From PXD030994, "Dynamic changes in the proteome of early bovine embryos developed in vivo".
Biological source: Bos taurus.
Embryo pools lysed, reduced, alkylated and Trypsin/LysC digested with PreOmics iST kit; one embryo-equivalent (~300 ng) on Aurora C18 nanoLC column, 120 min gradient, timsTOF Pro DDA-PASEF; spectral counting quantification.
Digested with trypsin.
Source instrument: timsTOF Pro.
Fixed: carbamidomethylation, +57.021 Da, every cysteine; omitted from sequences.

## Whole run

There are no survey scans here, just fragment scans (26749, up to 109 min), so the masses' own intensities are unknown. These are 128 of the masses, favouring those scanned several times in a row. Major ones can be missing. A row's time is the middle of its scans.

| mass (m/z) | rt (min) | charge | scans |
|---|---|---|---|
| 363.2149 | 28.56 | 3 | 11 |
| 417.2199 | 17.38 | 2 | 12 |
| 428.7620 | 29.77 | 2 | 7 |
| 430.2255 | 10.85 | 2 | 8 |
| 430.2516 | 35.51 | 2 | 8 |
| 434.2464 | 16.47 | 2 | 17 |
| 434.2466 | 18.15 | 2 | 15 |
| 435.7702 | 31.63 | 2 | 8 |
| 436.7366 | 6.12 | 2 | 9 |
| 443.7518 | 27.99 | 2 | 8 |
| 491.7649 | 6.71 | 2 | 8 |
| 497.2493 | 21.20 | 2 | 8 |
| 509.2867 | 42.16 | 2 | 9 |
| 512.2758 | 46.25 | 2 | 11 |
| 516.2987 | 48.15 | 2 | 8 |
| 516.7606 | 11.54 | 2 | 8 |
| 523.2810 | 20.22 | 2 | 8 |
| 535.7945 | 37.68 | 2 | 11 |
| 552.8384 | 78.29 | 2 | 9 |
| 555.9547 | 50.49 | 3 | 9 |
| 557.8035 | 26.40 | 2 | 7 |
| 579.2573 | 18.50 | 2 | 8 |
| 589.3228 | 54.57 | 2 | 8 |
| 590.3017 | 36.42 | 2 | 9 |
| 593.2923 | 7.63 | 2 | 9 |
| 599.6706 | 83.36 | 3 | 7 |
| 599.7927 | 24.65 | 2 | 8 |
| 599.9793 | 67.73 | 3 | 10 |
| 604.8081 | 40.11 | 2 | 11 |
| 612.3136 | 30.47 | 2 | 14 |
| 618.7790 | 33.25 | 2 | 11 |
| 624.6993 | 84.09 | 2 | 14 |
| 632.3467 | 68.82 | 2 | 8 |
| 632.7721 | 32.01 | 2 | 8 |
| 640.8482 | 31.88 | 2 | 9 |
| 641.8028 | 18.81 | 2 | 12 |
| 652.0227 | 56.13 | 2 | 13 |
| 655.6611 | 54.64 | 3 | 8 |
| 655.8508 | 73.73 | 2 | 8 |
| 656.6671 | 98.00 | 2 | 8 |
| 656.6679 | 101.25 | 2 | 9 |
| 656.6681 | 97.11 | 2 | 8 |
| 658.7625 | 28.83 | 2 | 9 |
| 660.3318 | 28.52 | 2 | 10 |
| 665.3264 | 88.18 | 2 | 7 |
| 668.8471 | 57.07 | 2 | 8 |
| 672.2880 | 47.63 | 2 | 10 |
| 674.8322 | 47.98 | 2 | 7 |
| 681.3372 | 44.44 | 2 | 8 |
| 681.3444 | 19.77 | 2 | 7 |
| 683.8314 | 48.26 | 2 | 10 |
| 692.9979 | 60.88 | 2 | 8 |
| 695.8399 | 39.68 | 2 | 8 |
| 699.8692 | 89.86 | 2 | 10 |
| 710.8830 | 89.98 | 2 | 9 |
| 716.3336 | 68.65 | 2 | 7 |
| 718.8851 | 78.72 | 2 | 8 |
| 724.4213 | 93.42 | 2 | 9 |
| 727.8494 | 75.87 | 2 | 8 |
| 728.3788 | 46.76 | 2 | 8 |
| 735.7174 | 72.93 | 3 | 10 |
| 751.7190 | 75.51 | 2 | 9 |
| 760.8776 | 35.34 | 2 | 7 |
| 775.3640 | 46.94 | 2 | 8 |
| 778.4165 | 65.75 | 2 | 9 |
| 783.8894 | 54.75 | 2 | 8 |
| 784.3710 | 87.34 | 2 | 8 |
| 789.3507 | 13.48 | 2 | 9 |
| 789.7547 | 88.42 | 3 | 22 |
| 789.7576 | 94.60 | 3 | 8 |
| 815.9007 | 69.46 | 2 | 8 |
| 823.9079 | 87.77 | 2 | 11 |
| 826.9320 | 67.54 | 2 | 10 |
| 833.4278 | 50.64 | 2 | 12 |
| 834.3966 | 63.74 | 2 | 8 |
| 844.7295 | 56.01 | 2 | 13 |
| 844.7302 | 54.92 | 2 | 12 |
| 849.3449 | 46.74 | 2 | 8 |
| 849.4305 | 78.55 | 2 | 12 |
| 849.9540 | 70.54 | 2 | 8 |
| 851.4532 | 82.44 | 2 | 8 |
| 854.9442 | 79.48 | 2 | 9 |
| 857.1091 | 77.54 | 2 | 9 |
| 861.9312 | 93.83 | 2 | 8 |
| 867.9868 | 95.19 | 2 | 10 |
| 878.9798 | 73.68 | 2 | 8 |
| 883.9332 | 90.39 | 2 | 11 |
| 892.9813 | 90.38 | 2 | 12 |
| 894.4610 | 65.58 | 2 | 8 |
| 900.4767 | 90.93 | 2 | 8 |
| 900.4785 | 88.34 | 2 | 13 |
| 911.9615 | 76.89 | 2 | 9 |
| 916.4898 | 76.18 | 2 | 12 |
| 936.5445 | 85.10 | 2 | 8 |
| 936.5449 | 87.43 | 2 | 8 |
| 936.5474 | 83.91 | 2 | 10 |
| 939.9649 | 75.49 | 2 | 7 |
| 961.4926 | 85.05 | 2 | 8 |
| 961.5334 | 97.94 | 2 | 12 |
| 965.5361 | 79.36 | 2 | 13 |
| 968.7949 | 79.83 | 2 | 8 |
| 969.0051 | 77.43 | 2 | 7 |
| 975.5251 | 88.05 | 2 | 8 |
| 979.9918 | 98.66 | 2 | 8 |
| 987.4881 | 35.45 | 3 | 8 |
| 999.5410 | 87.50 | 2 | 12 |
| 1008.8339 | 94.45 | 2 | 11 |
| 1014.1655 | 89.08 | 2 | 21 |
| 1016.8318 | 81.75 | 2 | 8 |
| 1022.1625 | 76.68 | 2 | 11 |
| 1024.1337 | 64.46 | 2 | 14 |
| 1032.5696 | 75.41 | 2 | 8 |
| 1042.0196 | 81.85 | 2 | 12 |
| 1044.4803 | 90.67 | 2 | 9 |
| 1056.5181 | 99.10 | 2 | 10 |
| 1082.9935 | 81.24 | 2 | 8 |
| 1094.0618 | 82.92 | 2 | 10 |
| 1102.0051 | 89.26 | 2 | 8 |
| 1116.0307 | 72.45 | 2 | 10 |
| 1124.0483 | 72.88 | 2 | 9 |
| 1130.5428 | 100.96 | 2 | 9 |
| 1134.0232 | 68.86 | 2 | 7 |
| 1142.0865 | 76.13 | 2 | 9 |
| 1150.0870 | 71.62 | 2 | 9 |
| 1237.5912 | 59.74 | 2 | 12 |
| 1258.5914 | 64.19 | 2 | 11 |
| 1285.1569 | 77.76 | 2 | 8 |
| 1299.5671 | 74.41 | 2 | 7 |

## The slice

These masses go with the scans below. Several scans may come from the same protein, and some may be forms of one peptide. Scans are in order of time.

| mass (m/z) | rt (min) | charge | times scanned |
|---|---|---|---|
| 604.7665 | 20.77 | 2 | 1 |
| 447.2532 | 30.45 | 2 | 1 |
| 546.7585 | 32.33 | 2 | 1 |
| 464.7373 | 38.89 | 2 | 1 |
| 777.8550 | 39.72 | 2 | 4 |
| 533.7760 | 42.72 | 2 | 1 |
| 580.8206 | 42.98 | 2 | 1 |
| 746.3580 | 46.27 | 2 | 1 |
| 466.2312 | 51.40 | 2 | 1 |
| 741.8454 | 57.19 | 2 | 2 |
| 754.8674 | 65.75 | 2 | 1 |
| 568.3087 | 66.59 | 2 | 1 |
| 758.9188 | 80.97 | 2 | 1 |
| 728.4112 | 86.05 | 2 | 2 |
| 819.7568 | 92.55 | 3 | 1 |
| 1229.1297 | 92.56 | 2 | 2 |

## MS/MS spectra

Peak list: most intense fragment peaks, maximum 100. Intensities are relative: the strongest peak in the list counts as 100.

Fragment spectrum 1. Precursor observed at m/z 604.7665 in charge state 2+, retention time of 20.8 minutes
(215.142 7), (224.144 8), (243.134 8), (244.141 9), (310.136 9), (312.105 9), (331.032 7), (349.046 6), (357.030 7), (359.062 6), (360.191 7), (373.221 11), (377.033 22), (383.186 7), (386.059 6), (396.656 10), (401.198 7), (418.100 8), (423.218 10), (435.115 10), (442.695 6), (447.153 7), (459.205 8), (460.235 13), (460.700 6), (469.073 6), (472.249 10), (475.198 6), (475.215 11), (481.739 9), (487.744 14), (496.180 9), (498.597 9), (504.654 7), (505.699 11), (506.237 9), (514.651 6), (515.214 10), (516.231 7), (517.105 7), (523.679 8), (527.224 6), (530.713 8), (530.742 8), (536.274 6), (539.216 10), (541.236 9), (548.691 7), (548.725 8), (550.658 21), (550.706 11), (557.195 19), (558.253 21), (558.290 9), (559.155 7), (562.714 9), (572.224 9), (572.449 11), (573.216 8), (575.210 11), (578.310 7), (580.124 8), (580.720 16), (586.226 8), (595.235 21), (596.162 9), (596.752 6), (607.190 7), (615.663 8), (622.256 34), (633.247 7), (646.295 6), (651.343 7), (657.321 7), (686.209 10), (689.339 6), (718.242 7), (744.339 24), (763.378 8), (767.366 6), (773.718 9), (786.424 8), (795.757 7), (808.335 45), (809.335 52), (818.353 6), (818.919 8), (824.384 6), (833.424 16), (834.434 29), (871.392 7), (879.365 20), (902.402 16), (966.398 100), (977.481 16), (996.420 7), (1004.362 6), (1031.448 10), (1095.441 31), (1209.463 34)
Possible peptides:
- IESAWM[Oxidation]DGQR, 99%
From: Low-density lipoprotein receptor-related protein 2 (LRP2, F1N6H1)
Fragment annotation: 243.134 (b(2)), 360.191 (y(3)), 383.186 (b(4)-H2O), 401.198 (b(4)), 475.198 (y(8)-NH3++), 475.215 (y(4)), 539.216 (y(9)-H2O++), 558.253 (y(5)-CH4SO), 622.256 (y(5)), 744.339 (y(6)-CH4SO), 808.335 (y(6)), 879.365 (y(7)), 902.402 (y(8)-CH4SO), 966.398 (y(8)), 1031.448 (y(9)-CH4SO), 1095.441 (y(9))

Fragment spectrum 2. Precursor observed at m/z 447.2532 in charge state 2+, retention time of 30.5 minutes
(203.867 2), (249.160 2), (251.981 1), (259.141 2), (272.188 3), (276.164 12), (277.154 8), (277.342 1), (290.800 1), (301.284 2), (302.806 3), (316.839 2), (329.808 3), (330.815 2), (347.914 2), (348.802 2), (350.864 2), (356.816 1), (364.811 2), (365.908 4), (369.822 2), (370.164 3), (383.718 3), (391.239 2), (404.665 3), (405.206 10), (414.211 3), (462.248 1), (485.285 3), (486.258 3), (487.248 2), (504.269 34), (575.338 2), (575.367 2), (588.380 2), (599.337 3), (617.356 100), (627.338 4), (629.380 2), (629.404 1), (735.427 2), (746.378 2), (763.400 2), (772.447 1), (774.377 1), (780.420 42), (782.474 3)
Possible peptides:
- LYIVETR, 99%
From: Low-density lipoprotein receptor-related protein 2 (LRP2, F1N6H1)
Fragment annotation: 249.160 (a(2)), 259.141 (b(2)-H2O), 276.164 (y(2)), 277.154 (b(2)), 405.206 (y(3)), 487.248 (y(4)-NH3), 504.269 (y(4)), 617.356 (y(5)), 763.400 (y(6)-NH3), 780.420 (y(6))

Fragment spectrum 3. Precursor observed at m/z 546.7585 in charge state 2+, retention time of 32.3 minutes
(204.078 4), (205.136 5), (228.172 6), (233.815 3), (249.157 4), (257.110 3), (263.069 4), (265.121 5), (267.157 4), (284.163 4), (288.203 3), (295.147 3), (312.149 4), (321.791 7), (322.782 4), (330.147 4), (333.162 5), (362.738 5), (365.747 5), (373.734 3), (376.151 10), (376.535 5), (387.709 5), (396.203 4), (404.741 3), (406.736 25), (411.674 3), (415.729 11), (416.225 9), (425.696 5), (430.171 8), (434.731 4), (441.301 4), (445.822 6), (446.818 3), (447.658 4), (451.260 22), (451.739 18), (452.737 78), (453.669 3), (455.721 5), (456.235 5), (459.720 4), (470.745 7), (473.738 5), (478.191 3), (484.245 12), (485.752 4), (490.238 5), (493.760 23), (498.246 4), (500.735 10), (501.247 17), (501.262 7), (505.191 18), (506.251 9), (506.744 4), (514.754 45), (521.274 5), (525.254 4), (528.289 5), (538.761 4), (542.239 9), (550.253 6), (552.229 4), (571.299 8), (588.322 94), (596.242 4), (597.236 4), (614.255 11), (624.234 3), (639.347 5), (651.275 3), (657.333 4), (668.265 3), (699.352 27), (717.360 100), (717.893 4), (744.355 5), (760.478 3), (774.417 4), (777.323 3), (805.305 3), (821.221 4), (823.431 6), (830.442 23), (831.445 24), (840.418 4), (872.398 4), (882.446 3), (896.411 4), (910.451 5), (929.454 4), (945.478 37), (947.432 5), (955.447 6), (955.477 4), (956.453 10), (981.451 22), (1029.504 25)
Possible peptides:
- M[Oxidation]DLEHYLR, 99%
From: Low-density lipoprotein receptor-related protein 2 (LRP2, F1N6H1)
Fragment annotation: 263.069 (b(2)), 288.203 (y(2)), 376.151 (b(3)), 415.729 (y(6)++), 430.171 (internal EHY), 451.260 (y(3)), 505.191 (b(4)), 571.299 (y(4)-NH3), 588.322 (y(4)), 624.234 (b(5)-H2O), 699.352 (y(5)-H2O), 717.360 (y(5)), 777.323 (a(6)), 805.305 (b(6)), 830.442 (y(6)), 831.445 (y(6) isotope), 945.478 (y(7))

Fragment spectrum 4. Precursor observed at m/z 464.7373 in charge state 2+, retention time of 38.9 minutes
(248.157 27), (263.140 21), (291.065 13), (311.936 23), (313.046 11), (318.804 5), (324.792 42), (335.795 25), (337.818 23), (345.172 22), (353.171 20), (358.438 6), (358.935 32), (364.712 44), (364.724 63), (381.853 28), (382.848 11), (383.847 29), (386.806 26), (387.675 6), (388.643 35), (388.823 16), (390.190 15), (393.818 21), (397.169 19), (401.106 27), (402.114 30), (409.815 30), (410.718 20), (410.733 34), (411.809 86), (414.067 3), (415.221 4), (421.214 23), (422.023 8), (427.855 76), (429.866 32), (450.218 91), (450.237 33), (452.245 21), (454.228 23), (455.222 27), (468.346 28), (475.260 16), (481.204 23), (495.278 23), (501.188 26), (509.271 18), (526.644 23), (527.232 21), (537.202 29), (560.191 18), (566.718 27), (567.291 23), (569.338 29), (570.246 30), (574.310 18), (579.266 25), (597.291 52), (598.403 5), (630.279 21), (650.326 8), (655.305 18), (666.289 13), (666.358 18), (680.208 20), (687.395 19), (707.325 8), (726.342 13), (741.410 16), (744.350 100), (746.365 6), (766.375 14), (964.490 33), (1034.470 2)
Possible peptides:
- AIFFSDTK, 98%
From: Low-density lipoprotein receptor-related protein 2 (LRP2, F1N6H1)
Fragment annotation: 248.157 (y(2)), 345.172 (y(3)-H2O), 450.218 (y(4)), 579.266 (y(5)-H2O), 597.291 (y(5)), 726.342 (y(6)-H2O), 744.350 (y(6))

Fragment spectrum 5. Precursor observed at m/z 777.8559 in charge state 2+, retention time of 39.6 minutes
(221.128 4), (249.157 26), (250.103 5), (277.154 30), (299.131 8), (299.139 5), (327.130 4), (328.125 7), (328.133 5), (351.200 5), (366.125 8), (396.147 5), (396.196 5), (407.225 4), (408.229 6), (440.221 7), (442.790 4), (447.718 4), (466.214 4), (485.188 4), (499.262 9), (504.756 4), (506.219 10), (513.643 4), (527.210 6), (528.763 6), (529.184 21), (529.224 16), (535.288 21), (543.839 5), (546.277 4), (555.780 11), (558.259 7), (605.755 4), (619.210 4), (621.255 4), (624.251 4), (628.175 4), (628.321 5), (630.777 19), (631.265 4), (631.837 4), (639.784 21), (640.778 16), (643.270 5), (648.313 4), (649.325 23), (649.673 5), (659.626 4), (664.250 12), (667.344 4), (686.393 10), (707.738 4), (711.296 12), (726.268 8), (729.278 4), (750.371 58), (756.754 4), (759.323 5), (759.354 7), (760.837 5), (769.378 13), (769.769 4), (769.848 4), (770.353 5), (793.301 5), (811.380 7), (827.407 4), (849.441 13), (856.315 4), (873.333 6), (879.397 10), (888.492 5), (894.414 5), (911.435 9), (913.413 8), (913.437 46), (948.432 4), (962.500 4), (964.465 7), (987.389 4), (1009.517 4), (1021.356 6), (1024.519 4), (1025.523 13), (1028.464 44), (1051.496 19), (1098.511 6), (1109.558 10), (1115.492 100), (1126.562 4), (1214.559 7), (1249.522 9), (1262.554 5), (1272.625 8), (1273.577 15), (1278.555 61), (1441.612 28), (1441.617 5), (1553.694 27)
Possible peptides:
- IYYSDYTNQM[Oxidation]IK, 99%
From: Low-density lipoprotein receptor-related protein 2 (LRP2, F1N6H1)
Fragment annotation: 249.157 (a(2)), 277.154 (b(2)), 327.130 (internal YY), 366.125 (internal YSD), 407.225 (y(3)), 440.221 (b(3)), 506.219 (y(8)-NH3++), 535.288 (y(4)), 558.259 (y(9)++), 624.251 (b(5)-H2O), 630.777 (y(10)-H2O++), 631.265 (y(10)-NH3++), 639.784 (y(10)++), 649.325 (y(5)), 750.371 (y(6)), 849.441 (y(7)-CH4SO), 913.437 (y(7)), 964.465 (y(8)-CH4SO), 1028.464 (y(8)), 1051.496 (y(9)-CH4SO), 1115.492 (y(9)), 1214.559 (y(10)-CH4SO), 1278.555 (y(10)), 1441.617 (y(11))

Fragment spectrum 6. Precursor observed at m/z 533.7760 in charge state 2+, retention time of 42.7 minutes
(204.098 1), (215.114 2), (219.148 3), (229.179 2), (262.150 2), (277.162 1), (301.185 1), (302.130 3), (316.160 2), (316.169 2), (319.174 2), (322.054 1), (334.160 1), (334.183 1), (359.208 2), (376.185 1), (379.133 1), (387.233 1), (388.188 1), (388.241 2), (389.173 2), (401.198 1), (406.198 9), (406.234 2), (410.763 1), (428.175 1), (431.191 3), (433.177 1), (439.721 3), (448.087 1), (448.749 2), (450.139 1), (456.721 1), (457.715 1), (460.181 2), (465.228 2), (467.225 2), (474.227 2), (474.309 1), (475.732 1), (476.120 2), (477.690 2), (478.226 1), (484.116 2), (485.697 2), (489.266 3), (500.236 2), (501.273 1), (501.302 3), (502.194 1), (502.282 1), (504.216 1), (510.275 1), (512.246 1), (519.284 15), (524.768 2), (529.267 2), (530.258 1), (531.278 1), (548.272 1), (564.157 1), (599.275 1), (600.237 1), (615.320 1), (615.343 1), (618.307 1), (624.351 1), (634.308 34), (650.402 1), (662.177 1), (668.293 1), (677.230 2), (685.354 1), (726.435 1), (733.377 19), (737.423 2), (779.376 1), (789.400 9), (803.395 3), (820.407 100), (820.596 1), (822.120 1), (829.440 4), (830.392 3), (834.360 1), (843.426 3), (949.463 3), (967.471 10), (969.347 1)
Possible peptides:
- VFSVDISGSR, 99%
From: Low-density lipoprotein receptor-related protein 2 (LRP2, F1N6H1)
Fragment annotation: 219.148 (a(2)), 262.150 (y(2)), 302.130 (internal SVD), 316.169 (b(3)-H2O), 319.174 (y(3)), 388.188 (y(4)-H2O), 389.173 (y(4)-NH3), 406.198 (y(4)), 475.732 (y(9)-NH3++), 501.273 (y(5)-H2O), 519.284 (y(5)), 524.768 (prec-H2O++), 530.258 (b(5)-H2O), 548.272 (b(5)), 634.308 (y(6)), 733.377 (y(7)), 803.395 (y(8)-NH3), 820.407 (y(8)), 949.463 (y(9)-H2O), 967.471 (y(9))

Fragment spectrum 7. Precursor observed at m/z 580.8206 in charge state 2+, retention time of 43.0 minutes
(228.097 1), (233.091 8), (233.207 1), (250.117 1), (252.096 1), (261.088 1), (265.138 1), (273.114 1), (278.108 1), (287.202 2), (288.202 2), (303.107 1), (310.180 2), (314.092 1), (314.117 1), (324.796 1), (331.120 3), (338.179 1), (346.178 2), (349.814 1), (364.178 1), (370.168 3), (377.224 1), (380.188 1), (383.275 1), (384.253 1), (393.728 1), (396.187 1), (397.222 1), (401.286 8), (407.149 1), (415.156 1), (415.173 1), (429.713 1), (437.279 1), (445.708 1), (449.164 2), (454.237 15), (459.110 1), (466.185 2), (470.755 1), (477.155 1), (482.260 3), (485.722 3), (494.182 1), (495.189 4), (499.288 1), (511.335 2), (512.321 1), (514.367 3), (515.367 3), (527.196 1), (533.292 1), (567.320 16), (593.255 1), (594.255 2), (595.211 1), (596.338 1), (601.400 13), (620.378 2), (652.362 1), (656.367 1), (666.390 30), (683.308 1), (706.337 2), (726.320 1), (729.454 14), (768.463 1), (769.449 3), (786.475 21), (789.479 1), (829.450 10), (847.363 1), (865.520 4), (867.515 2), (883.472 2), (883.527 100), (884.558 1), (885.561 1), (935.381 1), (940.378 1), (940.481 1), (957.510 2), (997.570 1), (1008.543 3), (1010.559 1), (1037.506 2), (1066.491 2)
Possible peptides:
- YNPGQSIILR, 99%
From: Low-density lipoprotein receptor-related protein 2 (LRP2, F1N6H1)
Fragment annotation: 250.117 (a(2)), 261.088 (b(2)-NH3), 278.108 (b(2)), 288.202 (y(2)), 370.168 (internal PGQS), 383.275 (y(3)-H2O), 384.253 (y(3)-NH3), 401.286 (y(3)), 415.156 (b(4)-NH3), 499.288 (y(9)++), 514.367 (y(4)), 596.338 (internal PGQSII), 601.400 (y(5)), 729.454 (y(6)), 768.463 (y(7)-H2O), 769.449 (y(7)-NH3), 786.475 (y(7)), 865.520 (y(8)-H2O), 883.527 (y(8)), 997.570 (y(9))

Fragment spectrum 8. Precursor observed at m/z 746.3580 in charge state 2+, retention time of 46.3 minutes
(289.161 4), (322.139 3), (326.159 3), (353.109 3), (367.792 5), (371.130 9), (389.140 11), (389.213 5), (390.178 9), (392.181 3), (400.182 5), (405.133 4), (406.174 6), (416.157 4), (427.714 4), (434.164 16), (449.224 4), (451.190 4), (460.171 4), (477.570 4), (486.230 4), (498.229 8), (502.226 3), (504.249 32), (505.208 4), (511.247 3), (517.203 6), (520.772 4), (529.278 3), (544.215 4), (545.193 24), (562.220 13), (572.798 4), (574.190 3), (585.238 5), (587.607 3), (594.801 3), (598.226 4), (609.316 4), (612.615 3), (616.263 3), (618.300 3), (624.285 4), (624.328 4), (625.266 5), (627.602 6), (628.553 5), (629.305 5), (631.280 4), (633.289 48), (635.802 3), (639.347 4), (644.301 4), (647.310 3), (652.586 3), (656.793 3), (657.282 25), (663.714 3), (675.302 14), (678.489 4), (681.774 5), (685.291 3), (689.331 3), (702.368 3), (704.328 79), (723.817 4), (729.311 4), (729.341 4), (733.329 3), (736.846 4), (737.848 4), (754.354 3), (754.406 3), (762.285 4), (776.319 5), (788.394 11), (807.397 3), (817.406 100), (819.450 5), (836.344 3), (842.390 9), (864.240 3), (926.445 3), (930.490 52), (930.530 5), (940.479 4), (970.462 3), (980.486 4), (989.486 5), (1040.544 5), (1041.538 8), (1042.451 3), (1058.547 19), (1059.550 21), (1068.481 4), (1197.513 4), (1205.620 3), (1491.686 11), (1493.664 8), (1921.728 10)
Possible peptides:
- GN[Deamidated]NFQILAESQNR, 65%
- GNN[Deamidated]FQILAESQNR, 35%
From: Low-density lipoprotein receptor-related protein 2 (LRP2, F1N6H1)
Fragment annotation (first sequence): 289.161 (y(2)), 389.213 (internal FQI), 416.157 (b(4)-H2O), 434.164 (b(4)), 486.230 (y(4)-H2O), 504.249 (y(4)), 520.772 (y(9)-H2O++), 544.215 (b(5)-H2O), 545.193 (b(5)-NH3), 562.220 (b(5)), 594.801 (y(10)-NH3++), 616.263 (y(5)-NH3), 633.289 (y(5)), 647.310 (a(6)), 675.302 (b(6)), 704.328 (y(6)), 737.848 (prec-NH3++), 788.394 (b(7)), 817.406 (y(7)), 842.390 (b(8)-NH3), 930.490 (y(8)), 970.462 (b(9)-H2O), 1040.544 (y(9)-H2O), 1041.538 (y(9)-NH3), 1058.547 (y(9)), 1059.550 (y(9) isotope), 1205.620 (y(10))

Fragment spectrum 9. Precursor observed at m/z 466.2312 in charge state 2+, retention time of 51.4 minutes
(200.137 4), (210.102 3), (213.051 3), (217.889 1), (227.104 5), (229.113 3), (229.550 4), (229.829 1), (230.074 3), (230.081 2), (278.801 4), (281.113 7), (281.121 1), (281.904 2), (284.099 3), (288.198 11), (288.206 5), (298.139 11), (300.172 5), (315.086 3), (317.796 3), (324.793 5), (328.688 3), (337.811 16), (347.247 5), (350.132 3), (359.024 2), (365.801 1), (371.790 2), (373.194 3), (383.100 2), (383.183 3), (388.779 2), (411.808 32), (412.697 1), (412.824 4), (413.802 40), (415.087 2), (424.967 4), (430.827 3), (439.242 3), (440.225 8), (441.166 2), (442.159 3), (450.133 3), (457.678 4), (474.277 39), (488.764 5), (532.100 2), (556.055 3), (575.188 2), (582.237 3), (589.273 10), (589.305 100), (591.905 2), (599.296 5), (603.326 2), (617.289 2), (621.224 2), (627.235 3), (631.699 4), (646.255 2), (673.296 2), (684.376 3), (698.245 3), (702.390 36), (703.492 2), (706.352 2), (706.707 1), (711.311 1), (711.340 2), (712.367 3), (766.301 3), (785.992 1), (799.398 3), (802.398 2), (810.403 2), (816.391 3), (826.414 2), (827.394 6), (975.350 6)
Possible peptides:
- DNIDWLR, 95%
From: Low-density lipoprotein receptor-related protein 2 (LRP2, F1N6H1)
Fragment annotation: 213.051 (b(2)-NH3), 230.074 (b(2)), 288.206 (y(2)), 441.166 (b(4)-NH3), 474.277 (y(3)), 589.305 (y(4)), 627.235 (b(5)-NH3), 684.376 (y(5)-H2O), 702.390 (y(5)), 799.398 (y(6)-NH3)

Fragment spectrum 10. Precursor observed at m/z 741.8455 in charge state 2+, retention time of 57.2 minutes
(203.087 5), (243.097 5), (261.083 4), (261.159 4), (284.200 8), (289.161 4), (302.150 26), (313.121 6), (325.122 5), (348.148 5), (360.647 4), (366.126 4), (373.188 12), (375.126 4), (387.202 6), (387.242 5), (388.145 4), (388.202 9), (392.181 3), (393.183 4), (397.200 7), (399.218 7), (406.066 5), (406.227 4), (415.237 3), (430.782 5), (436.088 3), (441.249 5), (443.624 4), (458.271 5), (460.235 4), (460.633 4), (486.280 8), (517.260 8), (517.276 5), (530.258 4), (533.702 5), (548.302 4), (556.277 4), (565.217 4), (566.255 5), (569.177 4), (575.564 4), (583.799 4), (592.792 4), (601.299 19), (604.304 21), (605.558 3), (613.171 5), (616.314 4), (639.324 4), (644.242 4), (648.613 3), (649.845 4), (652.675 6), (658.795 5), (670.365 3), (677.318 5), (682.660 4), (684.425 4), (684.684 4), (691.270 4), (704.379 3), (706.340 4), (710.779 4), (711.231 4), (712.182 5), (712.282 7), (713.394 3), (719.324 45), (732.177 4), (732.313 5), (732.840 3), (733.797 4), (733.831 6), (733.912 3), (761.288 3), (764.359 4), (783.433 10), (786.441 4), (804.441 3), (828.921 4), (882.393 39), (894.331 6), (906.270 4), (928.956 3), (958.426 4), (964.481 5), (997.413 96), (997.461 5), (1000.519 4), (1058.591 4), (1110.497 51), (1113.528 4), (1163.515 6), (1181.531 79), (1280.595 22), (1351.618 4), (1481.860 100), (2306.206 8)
Possible peptides:
- MAVALDYDSIDNR, 99%
From: Low-density lipoprotein receptor-related protein 2 (LRP2, F1N6H1)
Fragment annotation: 203.087 (b(2)), 289.161 (y(2)), 302.150 (b(3)), 366.126 (internal YDS), 373.188 (b(4)), 392.181 (internal LDY), 399.218 (internal VALD), 486.280 (b(5)), 517.276 (y(4)), 601.299 (b(6)), 604.304 (y(5)), 719.324 (y(6)), 732.840 (prec-H2O++), 764.359 (b(7)), 882.393 (y(7)), 997.413 (y(8)), 1110.497 (y(9)), 1163.515 (y(10)-H2O), 1181.531 (y(10)), 1280.595 (y(11)), 1351.618 (y(12))

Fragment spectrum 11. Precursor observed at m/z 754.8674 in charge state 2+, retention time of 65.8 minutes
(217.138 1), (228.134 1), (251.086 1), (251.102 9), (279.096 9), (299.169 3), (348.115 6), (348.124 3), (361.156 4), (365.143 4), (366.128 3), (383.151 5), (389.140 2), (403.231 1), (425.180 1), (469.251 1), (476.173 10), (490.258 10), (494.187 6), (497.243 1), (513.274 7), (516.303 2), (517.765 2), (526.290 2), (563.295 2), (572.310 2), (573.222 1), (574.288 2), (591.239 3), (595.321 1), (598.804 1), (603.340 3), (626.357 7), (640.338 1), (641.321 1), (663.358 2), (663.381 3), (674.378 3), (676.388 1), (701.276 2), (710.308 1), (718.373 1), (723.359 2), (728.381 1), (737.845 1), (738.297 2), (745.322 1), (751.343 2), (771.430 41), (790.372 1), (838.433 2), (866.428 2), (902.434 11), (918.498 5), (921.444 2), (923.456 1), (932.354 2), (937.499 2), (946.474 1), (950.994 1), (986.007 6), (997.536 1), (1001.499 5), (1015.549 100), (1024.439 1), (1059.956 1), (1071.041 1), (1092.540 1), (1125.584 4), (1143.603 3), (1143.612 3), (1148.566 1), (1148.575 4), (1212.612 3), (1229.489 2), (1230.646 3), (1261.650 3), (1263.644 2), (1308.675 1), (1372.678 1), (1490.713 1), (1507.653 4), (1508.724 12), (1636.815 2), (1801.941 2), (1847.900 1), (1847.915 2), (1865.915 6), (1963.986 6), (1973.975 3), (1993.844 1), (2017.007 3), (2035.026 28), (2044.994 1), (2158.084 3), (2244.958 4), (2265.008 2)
Possible peptides:
- DYSQPFPAISVER, 99%
From: Low-density lipoprotein receptor-related protein 2 (LRP2, F1N6H1)
Fragment annotation: 251.102 (a(2)), 279.096 (b(2)), 348.115 (b(3)-H2O), 366.128 (b(3)), 403.231 (y(3)), 476.173 (b(4)-H2O), 490.258 (y(4)), 494.187 (b(4)), 563.295 (y(10)-H2O++), 572.310 (y(10)++), 573.222 (b(5)-H2O), 591.239 (b(5)), 603.340 (y(5)), 674.378 (y(6)), 710.308 (a(6)), 738.297 (b(6)), 771.430 (y(7)), 918.498 (y(8)), 997.536 (y(9)-H2O), 1015.549 (y(9)), 1125.584 (y(10)-H2O), 1143.612 (y(10)), 1230.646 (y(11)), 1508.724 (prec)

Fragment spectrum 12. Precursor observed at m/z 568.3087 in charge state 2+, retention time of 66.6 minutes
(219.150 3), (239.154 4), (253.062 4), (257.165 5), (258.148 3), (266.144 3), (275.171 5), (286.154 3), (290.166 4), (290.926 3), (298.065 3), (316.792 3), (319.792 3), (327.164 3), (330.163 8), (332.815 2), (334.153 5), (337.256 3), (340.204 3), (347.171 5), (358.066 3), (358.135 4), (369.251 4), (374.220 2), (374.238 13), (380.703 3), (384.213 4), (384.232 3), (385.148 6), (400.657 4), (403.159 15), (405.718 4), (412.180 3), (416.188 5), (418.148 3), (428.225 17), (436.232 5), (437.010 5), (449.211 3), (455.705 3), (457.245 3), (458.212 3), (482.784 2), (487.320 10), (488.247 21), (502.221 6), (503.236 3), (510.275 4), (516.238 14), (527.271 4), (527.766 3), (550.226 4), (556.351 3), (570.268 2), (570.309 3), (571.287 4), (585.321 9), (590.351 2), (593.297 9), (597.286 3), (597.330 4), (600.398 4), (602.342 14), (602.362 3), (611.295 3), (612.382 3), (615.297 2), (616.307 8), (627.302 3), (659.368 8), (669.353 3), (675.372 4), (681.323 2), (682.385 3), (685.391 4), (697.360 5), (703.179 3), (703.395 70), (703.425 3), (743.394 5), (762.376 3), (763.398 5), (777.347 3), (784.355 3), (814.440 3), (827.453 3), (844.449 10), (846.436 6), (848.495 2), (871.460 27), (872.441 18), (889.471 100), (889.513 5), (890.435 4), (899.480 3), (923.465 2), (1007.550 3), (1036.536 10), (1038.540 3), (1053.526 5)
Possible peptides:
- VFWTDIVQK, 99%
From: Low-density lipoprotein receptor-related protein 2 (LRP2, F1N6H1)
Fragment annotation: 219.150 (a(2)), 275.171 (y(2)), 330.163 (internal TDI), 334.153 (internal FW), 374.238 (y(3)), 385.148 (internal WTD-H2O), 403.159 (internal WTD), 436.232 (y(7)-H2O++), 487.320 (y(4)), 516.238 (internal WTDI), 550.226 (internal FWTD), 585.321 (y(5)-NH3), 602.342 (y(5)), 685.391 (y(6)-H2O), 703.395 (y(6)), 762.376 (b(6)), 871.460 (y(7)-H2O), 872.441 (y(7)-NH3), 889.471 (y(7)), 1036.536 (y(8))

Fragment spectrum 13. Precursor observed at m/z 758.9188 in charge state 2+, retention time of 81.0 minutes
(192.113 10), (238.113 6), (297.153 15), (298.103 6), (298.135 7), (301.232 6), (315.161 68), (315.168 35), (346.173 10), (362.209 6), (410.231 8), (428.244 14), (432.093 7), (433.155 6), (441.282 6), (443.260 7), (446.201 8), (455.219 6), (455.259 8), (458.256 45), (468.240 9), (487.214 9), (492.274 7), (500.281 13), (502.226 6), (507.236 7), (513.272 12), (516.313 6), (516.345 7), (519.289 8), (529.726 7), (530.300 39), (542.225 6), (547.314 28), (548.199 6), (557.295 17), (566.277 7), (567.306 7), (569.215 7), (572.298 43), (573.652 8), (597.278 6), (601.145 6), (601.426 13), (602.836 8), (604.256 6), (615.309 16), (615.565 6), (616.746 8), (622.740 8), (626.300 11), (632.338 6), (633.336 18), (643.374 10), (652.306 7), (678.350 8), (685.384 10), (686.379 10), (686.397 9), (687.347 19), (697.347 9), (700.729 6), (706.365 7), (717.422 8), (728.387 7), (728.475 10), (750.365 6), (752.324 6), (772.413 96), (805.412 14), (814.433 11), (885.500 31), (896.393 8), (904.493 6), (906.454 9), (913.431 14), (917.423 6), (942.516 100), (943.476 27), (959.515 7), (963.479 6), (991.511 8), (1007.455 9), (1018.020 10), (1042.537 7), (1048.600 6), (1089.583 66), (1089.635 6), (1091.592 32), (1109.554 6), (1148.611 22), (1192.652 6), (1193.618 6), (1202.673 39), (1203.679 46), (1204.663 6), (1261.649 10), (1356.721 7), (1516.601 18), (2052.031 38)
Possible peptides:
- NSIIFGISLNPDVK, 99%
From: Low-density lipoprotein receptor-related protein 2 (LRP2, F1N6H1)
Fragment annotation: 297.153 (b(3)-H2O), 298.135 (b(3)-NH3), 315.161 (internal SLN), 315.168 (b(3)), 410.231 (b(4)-H2O), 428.244 (b(4)), 443.260 (y(8)++), 458.256 (y(4)), 557.295 (b(5)-H2O), 572.298 (y(5)), 615.309 (b(6)-NH3), 632.338 (b(6)), 685.384 (y(6)), 728.387 (b(7)-NH3), 772.413 (y(7)), 814.433 (b(8)-H2O), 885.500 (y(8)), 942.516 (y(9)), 1042.537 (b(10)-NH3), 1089.583 (y(10)), 1202.673 (y(11)), 1203.679 (y(11) isotope)

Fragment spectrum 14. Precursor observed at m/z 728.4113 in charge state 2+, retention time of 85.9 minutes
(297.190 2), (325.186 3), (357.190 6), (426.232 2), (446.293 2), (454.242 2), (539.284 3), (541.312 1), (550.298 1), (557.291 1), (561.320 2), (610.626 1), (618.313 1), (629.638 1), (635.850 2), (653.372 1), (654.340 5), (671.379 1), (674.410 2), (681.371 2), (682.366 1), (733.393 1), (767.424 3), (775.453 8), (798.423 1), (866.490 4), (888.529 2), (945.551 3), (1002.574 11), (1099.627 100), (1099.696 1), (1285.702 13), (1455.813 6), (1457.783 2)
Possible peptides:
- LGWPGGITLDLVSK, 99%
From: Low-density lipoprotein receptor-related protein 2 (LRP2, F1N6H1)
Fragment annotation: 325.186 (internal PGGI), 357.190 (b(3)), 426.232 (internal PGGIT), 446.293 (y(4)), 454.242 (b(4)), 541.312 (y(11)-H2O++), 561.320 (y(5)), 653.372 (a(7)), 674.410 (y(6)), 681.371 (b(7)), 775.453 (y(7)), 888.529 (y(8)), 945.551 (y(9)), 1002.574 (y(10)), 1099.627 (y(11)), 1285.702 (y(12)), 1455.813 (prec)

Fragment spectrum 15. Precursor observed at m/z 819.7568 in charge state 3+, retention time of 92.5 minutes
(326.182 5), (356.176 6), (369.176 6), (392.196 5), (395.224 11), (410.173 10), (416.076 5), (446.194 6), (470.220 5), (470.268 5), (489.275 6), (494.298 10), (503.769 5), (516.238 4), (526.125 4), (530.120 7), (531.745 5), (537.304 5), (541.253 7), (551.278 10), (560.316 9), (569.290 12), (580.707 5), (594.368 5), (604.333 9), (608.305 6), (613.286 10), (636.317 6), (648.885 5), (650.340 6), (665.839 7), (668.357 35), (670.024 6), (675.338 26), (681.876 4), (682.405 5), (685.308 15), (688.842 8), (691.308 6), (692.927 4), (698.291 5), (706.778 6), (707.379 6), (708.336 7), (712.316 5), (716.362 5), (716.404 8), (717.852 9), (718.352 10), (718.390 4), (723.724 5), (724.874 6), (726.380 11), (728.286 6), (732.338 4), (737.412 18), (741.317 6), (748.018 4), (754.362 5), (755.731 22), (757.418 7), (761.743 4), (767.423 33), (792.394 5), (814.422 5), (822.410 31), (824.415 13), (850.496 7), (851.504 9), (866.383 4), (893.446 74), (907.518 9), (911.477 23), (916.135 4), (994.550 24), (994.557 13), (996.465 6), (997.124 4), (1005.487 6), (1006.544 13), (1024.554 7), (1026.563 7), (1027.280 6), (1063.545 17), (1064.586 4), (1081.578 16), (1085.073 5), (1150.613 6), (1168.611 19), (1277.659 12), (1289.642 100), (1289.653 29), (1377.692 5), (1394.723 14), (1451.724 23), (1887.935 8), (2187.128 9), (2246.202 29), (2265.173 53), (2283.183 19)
Possible peptides:
- SSPPTVVVSGIGSPEGIAFDWINK, 99%
From: Low-density lipoprotein receptor-related protein 2 (LRP2, F1N6H1)
Fragment annotation: 369.176 (b(4)), 395.224 (internal PPTV), 470.220 (b(5)), 494.298 (internal PPTVV), 503.769 (y(8)++), 551.278 (b(6)-H2O), 560.316 (y(4)), 569.290 (b(6)), 636.317 (y(11)-H2O++), 650.340 (b(7)-H2O), 668.357 (b(7)), 675.338 (y(5)), 688.842 (y(12)++), 767.423 (b(8)), 822.410 (y(6)), 893.446 (y(7)), 911.477 (b(10)), 1024.554 (b(11)), 1063.545 (y(9)), 1081.578 (b(12)), 1150.613 (b(13)-H2O), 1168.611 (b(13)), 1289.653 (y(11)), 1394.723 (b(15)), 1451.724 (b(16)), 2265.173 (y(22)-H2O), 2283.183 (y(22))

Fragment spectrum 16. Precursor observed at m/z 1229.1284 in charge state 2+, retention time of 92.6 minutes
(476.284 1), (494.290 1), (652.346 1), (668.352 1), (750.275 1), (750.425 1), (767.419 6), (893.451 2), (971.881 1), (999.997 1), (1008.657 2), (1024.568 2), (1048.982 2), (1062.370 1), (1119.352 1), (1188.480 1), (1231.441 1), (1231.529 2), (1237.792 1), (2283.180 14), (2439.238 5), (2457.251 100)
The same neutral mass as scan 15, in a different charge state and at about the same time. The peaks in common include scan 15's b(7), b(8), b(11), y(7) and y(22).
Possible peptides:
- SSPPTVVVSGIGSPEGIAFDWINK, 60%
From: Low-density lipoprotein receptor-related protein 2 (LRP2, F1N6H1), if the peptide is right
Fragment annotation: 668.352 (b(7)), 767.419 (b(8)), 893.451 (y(7)), 1024.568 (b(11)), 2283.180 (y(22)), 2457.251 (prec)

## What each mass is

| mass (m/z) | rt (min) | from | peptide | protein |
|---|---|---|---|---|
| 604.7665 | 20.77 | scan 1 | IESAWM[Oxidation]DGQR | LRP2 |
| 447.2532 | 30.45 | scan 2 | LYIVETR | LRP2 |
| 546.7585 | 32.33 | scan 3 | M[Oxidation]DLEHYLR | LRP2 |
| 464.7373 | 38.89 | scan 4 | AIFFSDTK | LRP2 |
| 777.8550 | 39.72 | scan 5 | IYYSDYTNQM[Oxidation]IK | LRP2 |
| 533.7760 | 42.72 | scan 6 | VFSVDISGSR | LRP2 |
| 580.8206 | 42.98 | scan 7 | YNPGQSIILR | LRP2 |
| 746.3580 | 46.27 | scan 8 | GN[Deamidated]NFQILAESQNR (site uncertain) | LRP2 |
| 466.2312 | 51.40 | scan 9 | DNIDWLR | LRP2 |
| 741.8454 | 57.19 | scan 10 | MAVALDYDSIDNR | LRP2 |
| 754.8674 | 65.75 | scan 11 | DYSQPFPAISVER | LRP2 |
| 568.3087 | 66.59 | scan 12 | VFWTDIVQK | LRP2 |
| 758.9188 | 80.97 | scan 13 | NSIIFGISLNPDVK | LRP2 |
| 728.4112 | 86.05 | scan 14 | LGWPGGITLDLVSK | LRP2 |
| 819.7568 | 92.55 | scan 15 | SSPPTVVVSGIGSPEGIAFDWINK | LRP2 |
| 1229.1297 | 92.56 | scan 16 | SSPPTVVVSGIGSPEGIAFDWINK (uncertain) | LRP2, if the peptide is right |

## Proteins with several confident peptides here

- Scans 1, 2, 3, 4, 5, 6, 7, 8, 9, 10, 11, 12, 13, 14 and 15: 15 peptides of Low-density lipoprotein receptor-related protein 2 (LRP2, F1N6H1). These scans cover residues 412-424, 439-447, 449-458, 482-488, 557-570, 755-762, 942-951, 1750-1763, 2314-2320, 2403-2428, 2451-2474, 2476-2487, 2574-2581 and 4207-4216 of its 4649 residues. Scan 16 may belong here too.